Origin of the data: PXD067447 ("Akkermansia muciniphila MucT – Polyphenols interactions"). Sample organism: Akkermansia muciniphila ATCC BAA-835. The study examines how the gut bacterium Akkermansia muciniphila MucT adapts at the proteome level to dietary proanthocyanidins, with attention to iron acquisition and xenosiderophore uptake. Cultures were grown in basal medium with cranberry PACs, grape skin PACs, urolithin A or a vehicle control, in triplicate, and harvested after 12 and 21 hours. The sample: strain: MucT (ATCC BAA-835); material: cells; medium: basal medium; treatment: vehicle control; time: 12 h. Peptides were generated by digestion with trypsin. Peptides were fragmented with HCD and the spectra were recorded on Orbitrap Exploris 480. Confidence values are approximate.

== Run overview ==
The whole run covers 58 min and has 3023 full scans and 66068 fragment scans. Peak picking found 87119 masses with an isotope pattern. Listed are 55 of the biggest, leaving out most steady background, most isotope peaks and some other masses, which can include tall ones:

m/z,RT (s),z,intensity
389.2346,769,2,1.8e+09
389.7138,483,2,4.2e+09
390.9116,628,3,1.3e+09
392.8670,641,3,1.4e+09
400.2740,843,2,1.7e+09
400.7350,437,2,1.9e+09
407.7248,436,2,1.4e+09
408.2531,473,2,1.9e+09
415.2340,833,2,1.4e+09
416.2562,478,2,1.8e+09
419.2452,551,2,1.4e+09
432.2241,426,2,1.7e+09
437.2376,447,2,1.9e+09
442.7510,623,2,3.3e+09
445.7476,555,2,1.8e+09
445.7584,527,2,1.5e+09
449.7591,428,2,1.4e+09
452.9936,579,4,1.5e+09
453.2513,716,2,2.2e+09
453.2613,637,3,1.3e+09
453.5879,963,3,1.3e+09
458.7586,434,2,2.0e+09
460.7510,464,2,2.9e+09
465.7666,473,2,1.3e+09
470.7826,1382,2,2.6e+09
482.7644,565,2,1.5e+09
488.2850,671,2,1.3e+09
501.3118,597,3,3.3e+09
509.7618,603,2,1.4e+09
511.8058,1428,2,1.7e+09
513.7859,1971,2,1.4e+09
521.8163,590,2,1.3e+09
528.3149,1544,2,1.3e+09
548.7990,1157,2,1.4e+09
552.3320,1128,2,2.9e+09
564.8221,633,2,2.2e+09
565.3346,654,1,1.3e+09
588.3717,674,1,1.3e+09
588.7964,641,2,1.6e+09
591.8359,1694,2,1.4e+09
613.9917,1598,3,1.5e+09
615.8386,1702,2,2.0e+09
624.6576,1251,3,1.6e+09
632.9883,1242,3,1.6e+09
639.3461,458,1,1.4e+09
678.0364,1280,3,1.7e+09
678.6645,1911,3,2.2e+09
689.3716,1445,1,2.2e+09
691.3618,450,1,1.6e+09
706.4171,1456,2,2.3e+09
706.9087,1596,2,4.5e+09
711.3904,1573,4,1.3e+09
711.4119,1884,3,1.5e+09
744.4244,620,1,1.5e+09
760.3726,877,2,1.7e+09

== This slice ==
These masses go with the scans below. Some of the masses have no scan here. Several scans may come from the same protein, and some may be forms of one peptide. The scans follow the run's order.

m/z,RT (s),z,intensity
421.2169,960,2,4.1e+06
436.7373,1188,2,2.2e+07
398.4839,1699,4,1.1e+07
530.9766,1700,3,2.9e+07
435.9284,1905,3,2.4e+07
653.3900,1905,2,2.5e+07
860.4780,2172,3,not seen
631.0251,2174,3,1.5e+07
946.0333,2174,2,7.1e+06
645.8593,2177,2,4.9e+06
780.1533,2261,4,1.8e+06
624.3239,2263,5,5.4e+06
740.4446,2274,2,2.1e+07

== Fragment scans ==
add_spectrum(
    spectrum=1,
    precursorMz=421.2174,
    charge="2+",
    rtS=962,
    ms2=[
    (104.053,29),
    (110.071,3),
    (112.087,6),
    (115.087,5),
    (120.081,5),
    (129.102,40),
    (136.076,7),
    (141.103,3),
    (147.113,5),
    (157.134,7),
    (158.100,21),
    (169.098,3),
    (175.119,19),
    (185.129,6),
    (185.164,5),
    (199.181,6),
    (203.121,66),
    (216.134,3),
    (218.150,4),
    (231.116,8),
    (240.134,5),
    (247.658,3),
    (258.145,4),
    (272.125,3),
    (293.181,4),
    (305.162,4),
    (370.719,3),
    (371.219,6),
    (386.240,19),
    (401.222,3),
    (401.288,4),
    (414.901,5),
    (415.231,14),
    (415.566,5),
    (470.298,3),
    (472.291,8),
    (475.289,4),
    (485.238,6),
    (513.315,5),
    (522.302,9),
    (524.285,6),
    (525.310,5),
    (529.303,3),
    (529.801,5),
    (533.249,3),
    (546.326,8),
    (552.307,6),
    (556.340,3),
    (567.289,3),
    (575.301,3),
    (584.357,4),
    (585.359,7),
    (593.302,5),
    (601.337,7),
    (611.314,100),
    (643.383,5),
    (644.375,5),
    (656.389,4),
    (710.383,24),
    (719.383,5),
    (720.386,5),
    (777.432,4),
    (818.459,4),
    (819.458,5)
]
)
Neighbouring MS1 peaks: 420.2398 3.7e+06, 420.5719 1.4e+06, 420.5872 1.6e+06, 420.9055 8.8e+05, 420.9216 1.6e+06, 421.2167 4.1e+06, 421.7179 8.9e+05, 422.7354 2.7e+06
Peptide: MVSTTFR
How sure: confident
Also possible: none
Protein: DEAD-box ATP-dependent RNA helicase RhpA (Amuc_0015, B2UL73)
Fragment annotation:
104.053	Imm-M
112.087	Imm-R-17
120.081	Imm-F
175.119	y1
203.121	a2
231.116	b2
305.162	y2-17
524.285	y4
593.302	y5-18
611.314	y5
710.383	y6

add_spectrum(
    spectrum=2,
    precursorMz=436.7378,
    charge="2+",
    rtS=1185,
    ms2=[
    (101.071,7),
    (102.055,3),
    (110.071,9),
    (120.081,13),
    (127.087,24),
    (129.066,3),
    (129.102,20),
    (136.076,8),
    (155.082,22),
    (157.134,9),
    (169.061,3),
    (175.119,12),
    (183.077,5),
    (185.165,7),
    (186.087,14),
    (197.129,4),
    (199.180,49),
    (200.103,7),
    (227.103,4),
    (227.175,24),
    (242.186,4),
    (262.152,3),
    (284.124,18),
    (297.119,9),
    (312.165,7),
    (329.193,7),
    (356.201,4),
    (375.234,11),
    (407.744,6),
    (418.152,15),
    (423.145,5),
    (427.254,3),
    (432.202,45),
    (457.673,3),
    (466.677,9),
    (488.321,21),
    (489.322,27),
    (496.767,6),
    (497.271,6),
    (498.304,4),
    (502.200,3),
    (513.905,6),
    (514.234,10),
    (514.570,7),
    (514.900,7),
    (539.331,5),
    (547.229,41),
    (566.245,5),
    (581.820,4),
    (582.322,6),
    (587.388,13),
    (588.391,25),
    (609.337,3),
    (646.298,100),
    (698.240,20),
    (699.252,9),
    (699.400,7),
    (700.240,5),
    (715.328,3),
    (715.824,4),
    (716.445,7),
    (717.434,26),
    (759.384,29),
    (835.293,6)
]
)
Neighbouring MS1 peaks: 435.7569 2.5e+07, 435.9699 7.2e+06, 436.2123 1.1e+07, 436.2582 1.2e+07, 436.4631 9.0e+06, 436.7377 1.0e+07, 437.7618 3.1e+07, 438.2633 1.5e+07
Peptide: ILVDCPGR
How sure: confident
Also possible: none
Protein: Uncharacterized protein (Amuc_0520, B2UNY8)
Fragment annotation:
175.119	y1
199.180	a2
227.175	b2
312.165	y3-17
329.193	y3
432.202	y4
547.229	y5
646.298	y6
759.384	y7
Apparently also in the isolation window: GPEVILSR (2+), giving b2 155.082, y2 262.152, b3 284.124, y3 375.234, y4 488.321, y5 587.388

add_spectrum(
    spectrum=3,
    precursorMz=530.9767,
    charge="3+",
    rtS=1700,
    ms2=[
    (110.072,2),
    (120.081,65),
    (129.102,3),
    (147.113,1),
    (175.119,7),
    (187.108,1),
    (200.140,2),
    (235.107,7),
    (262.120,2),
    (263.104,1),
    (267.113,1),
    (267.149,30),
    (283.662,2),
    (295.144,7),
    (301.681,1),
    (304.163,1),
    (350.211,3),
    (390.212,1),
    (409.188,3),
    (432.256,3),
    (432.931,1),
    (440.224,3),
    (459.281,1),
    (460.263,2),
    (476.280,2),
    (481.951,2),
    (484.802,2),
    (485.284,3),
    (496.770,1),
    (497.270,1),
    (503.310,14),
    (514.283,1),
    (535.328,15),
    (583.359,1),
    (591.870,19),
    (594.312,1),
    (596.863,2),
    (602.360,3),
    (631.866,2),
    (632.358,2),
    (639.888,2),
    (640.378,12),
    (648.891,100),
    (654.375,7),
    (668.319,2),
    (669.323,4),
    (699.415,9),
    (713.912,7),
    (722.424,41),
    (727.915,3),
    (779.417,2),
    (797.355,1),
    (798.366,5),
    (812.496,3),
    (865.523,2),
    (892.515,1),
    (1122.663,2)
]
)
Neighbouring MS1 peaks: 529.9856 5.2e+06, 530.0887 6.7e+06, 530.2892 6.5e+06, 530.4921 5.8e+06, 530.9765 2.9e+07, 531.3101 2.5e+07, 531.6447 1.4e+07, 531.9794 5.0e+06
Peptide: FFNLTRLPAVKER
How sure: confident
Also possible: none
Protein: Uncharacterized protein (Amuc_0520, B2UNY8)
Fragment annotation:
120.081	Imm-F
175.119	y1
262.120	internal FN
267.149	a2
295.144	b2
301.681	y5^2
304.163	y2
350.211	y6^2
390.212	b6^2
409.188	b3
432.256	y3
432.931	y11^3
481.951	y12^3
484.802	y8^2
485.284	internal NLTR
535.328	y9^2
583.359	y10-17^2
591.870	y10^2
602.360	y5
639.888	y11-18^2
640.378	y11-17^2
648.891	y11^2
699.415	y6
713.912	y12-17^2
722.424	y12^2
779.417	b6
812.496	y7

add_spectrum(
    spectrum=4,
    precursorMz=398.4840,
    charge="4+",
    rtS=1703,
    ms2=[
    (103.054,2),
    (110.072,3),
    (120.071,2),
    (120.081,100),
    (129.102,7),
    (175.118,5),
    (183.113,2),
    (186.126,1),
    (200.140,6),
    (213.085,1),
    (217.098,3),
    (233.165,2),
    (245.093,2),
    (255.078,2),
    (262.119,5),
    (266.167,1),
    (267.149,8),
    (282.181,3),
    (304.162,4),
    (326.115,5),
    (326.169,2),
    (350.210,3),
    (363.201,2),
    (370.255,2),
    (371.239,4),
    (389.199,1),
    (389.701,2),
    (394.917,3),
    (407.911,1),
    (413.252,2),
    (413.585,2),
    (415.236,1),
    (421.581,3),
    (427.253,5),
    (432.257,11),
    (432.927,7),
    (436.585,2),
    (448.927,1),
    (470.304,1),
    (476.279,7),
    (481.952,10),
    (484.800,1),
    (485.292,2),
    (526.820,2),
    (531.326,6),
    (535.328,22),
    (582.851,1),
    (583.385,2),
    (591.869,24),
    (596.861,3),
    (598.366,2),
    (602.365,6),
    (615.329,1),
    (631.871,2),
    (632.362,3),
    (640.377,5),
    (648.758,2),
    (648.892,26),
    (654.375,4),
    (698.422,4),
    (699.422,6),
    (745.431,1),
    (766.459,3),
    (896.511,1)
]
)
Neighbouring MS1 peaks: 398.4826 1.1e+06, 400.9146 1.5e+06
The same neutral mass as scan 3, in a different charge state and at about the same time. Recurring here: scan 3's y6, y6^2, y8^2, y9^2, y10^2, y11^2, y11^3 and y12^3.
Peptide: FFNLTRLPAVKER
How sure: confident
Also possible: none
Protein: Uncharacterized protein (Amuc_0520, B2UNY8)
Fragment annotation:
120.081	Imm-F
175.118	y1
262.119	internal FN
266.167	y4^2
267.149	a2
282.181	internal LPA
304.162	y2
350.210	y6^2
371.239	internal LTR
394.917	y10^3
415.236	y3-17
432.257	y3
432.927	y11^3
481.952	y12^3
484.800	y8^2
526.820	y9-17^2
531.326	y4
535.328	y9^2
591.869	y10^2
602.365	y5
640.377	y11-17^2
648.892	y11^2
699.422	y6

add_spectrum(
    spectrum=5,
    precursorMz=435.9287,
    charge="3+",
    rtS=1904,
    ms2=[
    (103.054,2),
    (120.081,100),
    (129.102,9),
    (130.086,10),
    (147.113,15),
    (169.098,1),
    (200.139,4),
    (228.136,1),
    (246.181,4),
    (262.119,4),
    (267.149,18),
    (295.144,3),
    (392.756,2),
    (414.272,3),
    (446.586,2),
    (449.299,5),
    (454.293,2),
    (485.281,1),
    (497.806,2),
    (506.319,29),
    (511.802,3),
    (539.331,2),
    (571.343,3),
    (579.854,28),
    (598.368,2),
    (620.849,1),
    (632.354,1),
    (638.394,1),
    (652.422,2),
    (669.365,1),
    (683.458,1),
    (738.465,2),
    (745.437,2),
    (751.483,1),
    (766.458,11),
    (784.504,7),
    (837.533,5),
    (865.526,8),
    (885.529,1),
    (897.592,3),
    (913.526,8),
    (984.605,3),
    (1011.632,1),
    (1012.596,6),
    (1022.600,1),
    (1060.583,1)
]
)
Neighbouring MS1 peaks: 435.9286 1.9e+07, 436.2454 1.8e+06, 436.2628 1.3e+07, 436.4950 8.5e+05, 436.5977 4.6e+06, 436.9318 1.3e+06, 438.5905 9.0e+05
Against scan 4, this peptide measures about 285.14 Da lighter. Moved by the same mass, divided by the ion's charge: that scan's y3 to 147.113 (y1 here), y4 to 246.181 (y2 here), y6 to 414.272 (y4 here), y9^2 to 392.756 (y7^2 here), y10^2 to 449.299 (y8^2 here).
Peptide: FFNLTRLPAVK
How sure: confident
Also possible: none
Protein: Uncharacterized protein (Amuc_0520, B2UNY8)
Fragment annotation:
120.081	Imm-F
129.102	y1-18
130.086	y1-17
147.113	y1
169.098	internal PA
200.139	internal NL-28
228.136	internal NL
246.181	y2
262.119	internal FN
267.149	a2
295.144	b2
392.756	y7^2
414.272	y4
449.299	y8^2
485.281	internal NLTR
497.806	y9-17^2
506.319	y9^2
571.343	y10-17^2
579.854	y10^2
683.458	y6
784.504	y7
897.592	y8
1011.632	y9

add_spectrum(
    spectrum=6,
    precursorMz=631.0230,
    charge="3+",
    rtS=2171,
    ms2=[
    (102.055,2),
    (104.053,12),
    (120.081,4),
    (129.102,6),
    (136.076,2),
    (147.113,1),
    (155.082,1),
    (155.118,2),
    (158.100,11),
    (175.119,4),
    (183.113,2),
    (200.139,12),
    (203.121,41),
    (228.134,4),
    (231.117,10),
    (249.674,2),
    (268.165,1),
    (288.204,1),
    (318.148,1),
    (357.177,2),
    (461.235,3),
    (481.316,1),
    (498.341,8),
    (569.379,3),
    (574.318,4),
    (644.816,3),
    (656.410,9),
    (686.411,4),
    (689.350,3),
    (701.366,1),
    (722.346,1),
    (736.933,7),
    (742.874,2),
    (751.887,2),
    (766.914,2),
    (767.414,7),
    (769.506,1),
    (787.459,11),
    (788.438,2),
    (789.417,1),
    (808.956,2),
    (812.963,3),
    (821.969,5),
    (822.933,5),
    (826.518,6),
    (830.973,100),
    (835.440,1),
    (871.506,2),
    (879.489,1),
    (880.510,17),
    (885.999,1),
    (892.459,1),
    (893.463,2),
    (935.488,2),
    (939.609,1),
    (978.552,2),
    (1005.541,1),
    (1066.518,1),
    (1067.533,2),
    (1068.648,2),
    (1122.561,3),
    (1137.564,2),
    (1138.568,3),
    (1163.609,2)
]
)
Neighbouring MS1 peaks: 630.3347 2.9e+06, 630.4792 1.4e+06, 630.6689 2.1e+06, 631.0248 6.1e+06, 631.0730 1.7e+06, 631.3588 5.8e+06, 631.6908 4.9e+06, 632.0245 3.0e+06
Peptide: MVSTTFRELGLSAPILR
How sure: confident
Also possible: none
Protein: DEAD-box ATP-dependent RNA helicase RhpA (Amuc_0015, B2UL73)
Fragment annotation:
102.055	Imm-E
104.053	Imm-M
120.081	Imm-F
175.119	y1
203.121	a2
231.117	b2
249.674	y4^2
288.204	y2
318.148	b3
481.316	y4-17
498.341	y4
569.379	y5
656.410	y6
686.411	y12^2
736.933	y13^2
787.459	y14^2
821.969	y15-18^2
826.518	y8
830.973	y15^2
871.506	y16-18^2
880.510	y16^2
939.609	y9
1068.648	y10
1122.561	b10

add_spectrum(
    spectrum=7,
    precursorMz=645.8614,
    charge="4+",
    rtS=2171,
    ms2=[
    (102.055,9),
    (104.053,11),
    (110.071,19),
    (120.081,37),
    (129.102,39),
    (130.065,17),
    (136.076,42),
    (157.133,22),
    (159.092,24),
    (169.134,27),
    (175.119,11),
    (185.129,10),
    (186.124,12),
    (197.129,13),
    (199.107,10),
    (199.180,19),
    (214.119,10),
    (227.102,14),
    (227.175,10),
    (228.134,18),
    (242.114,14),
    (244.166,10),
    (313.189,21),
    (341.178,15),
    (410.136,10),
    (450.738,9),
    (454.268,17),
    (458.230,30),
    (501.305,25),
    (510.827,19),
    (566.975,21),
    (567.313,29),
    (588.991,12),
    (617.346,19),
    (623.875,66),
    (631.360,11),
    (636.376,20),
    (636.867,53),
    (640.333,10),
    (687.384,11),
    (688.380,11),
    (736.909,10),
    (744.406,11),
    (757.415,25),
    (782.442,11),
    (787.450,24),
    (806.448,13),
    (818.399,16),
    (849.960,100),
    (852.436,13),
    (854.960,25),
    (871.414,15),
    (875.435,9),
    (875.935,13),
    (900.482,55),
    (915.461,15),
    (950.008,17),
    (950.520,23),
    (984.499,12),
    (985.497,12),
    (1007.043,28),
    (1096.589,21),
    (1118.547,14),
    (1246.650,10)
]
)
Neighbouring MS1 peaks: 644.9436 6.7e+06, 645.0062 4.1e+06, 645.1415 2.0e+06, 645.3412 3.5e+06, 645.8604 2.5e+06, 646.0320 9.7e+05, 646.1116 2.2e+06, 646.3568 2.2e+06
Peptide: SGPVLINVTPELLKTMEPKNSSPK at M+1
How sure: confident
Also possible: none
Protein: Uncharacterized protein (Amuc_0520, B2UNY8)
Fragment annotation:
102.055	Imm-E
104.053	Imm-M
129.102	y1-18
214.119	a3
242.114	b3
244.166	y2
313.189	y3-18
341.178	b4
454.268	b5
566.975	y15^3
567.313	y15^3+i
736.909	y13^2
757.415	y7
849.960	y15^2
900.482	y16^2
950.008	y17^2
1007.043	y18^2
1118.547	y10
1246.650	y11

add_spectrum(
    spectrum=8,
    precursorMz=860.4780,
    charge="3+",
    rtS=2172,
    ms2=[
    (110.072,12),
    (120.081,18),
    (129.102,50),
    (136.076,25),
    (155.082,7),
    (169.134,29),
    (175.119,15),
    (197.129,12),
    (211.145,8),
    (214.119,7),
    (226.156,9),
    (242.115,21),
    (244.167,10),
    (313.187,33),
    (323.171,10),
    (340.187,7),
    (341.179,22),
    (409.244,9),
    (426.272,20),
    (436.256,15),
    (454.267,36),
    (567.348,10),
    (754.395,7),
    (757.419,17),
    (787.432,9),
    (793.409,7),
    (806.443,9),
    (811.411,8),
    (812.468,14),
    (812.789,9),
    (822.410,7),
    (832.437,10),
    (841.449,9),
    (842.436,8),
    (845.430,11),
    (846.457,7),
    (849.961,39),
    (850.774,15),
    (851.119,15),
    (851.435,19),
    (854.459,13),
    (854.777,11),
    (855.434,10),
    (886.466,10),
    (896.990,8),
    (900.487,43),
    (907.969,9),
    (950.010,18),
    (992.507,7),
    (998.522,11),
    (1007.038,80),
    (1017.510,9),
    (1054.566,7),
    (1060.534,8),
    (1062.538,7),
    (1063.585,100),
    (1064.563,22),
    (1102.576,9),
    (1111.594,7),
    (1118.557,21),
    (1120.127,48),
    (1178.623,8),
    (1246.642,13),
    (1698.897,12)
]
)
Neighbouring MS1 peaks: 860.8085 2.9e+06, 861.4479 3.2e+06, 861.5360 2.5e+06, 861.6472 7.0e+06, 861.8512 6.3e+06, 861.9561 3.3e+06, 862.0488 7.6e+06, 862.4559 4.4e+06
Peptide: SGPVLINVTPELLKTMEPKNSSPK
How sure: confident
Also possible: none
Protein: Uncharacterized protein (Amuc_0520, B2UNY8)
Fragment annotation:
129.102	y1-18
155.082	internal GP
169.134	internal PV-28
197.129	internal PV
214.119	a3
226.156	y2-18
242.115	b3
244.167	y2
313.187	y3-18
323.171	b4-18
340.187	internal PEL
341.179	b4
426.272	a5
436.256	b5-18
454.267	b5
567.348	b6
757.419	y7
841.449	y15-17^2
849.961	y15^2
854.459	precursor-18^3
886.466	y8
900.487	y16^2
950.010	y17^2
998.522	y18-17^2
1007.038	y18^2
1017.510	y9
1054.566	y19-18^2
1063.585	y19^2
1111.594	y20-17^2
1118.557	y10
1120.127	y20^2
1246.642	y11
1698.897	y15

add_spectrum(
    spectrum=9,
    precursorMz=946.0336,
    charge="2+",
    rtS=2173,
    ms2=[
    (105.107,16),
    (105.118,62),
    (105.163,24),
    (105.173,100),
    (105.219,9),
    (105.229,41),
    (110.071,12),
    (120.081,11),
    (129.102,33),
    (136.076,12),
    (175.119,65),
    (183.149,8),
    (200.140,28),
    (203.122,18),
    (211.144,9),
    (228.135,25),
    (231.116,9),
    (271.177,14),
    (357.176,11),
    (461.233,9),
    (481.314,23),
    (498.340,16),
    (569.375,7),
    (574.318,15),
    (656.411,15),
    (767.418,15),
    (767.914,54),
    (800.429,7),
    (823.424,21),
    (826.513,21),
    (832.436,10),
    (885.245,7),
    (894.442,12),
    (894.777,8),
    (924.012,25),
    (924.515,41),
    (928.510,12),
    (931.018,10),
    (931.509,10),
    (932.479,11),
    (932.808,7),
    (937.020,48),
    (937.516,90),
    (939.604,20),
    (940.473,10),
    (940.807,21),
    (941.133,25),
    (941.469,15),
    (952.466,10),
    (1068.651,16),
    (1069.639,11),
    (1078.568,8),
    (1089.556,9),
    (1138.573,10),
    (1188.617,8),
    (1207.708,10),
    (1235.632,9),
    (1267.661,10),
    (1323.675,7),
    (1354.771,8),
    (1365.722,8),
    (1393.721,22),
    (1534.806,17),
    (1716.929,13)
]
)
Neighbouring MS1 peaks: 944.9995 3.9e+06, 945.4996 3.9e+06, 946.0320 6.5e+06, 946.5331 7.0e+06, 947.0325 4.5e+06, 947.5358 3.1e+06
Same neutral mass as scan 6, in a different charge state and at about the same time. Shared peaks include scan 6's b2, y1, y4, y5, y6, y8, y9 and y10.
Peptide: MVSTTFRELGLSAPILR
How sure: confident
Also possible: none
Protein: DEAD-box ATP-dependent RNA helicase RhpA (Amuc_0015, B2UL73)
Fragment annotation:
120.081	Imm-F
175.119	y1
203.122	a2
231.116	b2
271.177	y2-17
481.314	y4-17
498.340	y4
569.375	y5
656.411	y6
823.424	b7
826.513	y8
937.020	precursor-18^2
937.516	precursor-17^2
939.604	y9
952.466	b8
1068.651	y10
1207.708	y11-17
1235.632	b11
1354.771	y12-17
1365.722	a13
1393.721	b13
1716.929	b16

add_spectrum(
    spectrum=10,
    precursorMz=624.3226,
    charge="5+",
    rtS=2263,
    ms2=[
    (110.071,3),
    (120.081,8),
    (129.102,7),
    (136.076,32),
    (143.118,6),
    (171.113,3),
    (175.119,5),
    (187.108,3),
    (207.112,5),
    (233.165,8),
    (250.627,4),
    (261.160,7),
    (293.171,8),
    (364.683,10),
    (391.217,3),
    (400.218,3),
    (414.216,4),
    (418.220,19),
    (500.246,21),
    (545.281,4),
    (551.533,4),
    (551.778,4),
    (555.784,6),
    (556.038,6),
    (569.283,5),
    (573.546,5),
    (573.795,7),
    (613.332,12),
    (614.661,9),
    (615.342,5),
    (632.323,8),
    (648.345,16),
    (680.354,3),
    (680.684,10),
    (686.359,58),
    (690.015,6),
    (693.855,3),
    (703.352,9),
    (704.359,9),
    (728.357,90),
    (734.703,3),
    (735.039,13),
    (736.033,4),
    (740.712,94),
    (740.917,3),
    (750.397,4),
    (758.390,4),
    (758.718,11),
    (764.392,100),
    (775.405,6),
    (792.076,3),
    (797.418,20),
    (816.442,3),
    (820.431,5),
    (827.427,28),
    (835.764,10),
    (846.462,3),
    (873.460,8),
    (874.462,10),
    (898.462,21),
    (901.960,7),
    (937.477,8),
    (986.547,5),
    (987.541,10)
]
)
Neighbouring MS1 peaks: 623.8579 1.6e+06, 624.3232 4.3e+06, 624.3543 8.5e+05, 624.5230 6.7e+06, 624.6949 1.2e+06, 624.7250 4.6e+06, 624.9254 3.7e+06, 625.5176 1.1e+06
Peptide: LRDDLDVAYNTWRLHLLRGNYDGWR
How sure: confident
Also possible: none
Protein: Uncharacterized protein (Amuc_0520, B2UNY8)
Fragment annotation:
110.071	Imm-H
136.076	Imm-Y
143.118	internal VA-28
171.113	internal VA
175.119	y1
250.627	b4^2
364.683	b6^2
414.216	b7^2
418.220	y3
500.246	b4
613.332	b5
614.661	y14^3
648.345	y15^3
686.359	y16^3
693.855	y11^2
728.357	b6
740.712	y17^3
750.397	y12^2
764.392	y18^3
797.418	y19^3
827.427	b7
835.764	y20^3
873.460	y21^3
898.462	b8

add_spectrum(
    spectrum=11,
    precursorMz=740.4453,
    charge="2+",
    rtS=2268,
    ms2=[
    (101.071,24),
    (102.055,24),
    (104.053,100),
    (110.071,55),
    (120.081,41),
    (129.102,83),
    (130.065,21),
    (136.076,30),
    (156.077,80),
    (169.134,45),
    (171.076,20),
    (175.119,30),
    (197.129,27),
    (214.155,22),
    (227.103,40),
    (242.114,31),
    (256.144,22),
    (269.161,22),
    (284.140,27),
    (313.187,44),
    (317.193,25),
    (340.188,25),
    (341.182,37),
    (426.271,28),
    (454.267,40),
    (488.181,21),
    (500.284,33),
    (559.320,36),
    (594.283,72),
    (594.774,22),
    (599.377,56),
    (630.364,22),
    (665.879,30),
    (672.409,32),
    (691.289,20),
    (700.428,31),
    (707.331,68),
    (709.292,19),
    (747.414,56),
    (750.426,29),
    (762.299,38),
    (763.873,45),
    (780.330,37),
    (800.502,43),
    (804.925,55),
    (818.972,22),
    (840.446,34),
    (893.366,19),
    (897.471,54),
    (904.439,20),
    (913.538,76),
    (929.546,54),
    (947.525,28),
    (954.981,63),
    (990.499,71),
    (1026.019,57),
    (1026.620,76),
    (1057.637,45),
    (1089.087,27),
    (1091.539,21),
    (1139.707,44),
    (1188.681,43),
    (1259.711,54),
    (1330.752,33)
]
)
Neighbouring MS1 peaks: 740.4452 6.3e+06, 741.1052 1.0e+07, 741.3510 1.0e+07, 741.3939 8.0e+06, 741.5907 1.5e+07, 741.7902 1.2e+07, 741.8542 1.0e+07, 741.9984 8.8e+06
Compared with scan 8, this peptide measures about 1099.54 Da lighter. The peaks in common include scan 8's b3, b4 and b5.
Peptide: SGPVLINVTPELLK
How sure: probable
Also possible: none
Protein: Uncharacterized protein (Amuc_0520, B2UNY8)
Fragment annotation:
102.055	Imm-E
129.102	y1-18
242.114	b3
313.187	a4
341.182	b4
426.271	a5
454.267	b5
599.377	y5
700.428	y6
913.538	y8
1026.620	y9
1139.707	y10
Apparently also in the isolation window: QSTMGFGAMAADNADYAAMKEKILEAAR (4+), giving y1 175.119, y3 317.193, y5 559.320, y6 672.409, y7 800.502, y8 929.546, y9 1057.637, y10 1188.681, y11 1259.711, y12 1330.752

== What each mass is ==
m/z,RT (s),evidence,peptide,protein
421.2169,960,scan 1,MVSTTFR,DEAD-box ATP-dependent RNA helicase RhpA (B2UL73)
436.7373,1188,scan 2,ILVDCPGR,Uncharacterized protein (B2UNY8)
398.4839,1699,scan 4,FFNLTRLPAVKER,Uncharacterized protein (B2UNY8)
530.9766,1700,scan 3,FFNLTRLPAVKER,Uncharacterized protein (B2UNY8)
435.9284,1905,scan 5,FFNLTRLPAVK,Uncharacterized protein (B2UNY8)
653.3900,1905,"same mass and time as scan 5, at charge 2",FFNLTRLPAVK,Uncharacterized protein (B2UNY8)
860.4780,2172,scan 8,SGPVLINVTPELLKTMEPKNSSPK,Uncharacterized protein (B2UNY8)
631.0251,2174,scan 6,MVSTTFRELGLSAPILR,DEAD-box ATP-dependent RNA helicase RhpA (B2UL73)
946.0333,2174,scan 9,MVSTTFRELGLSAPILR,DEAD-box ATP-dependent RNA helicase RhpA (B2UL73)
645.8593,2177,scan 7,SGPVLINVTPELLKTMEPKNSSPK at M+1,Uncharacterized protein (B2UNY8)
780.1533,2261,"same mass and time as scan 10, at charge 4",LRDDLDVAYNTWRLHLLRGNYDGWR,Uncharacterized protein (B2UNY8)
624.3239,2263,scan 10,LRDDLDVAYNTWRLHLLRGNYDGWR,Uncharacterized protein (B2UNY8)
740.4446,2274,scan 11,SGPVLINVTPELLK,Uncharacterized protein (B2UNY8)

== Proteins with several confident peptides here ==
- Scans 1, 6 and 9: 2 peptides of DEAD-box ATP-dependent RNA helicase RhpA (Amuc_0015, B2UL73). These scans cover residues 1-17 of its 423 residues.
- Scans 2, 3, 4, 5, 7, 8, 10 and 11: 6 peptides of Uncharacterized protein (Amuc_0520, B2UNY8). These scans cover residues 31-55, 146-158, 195-202 and 282-305 of its 310 residues.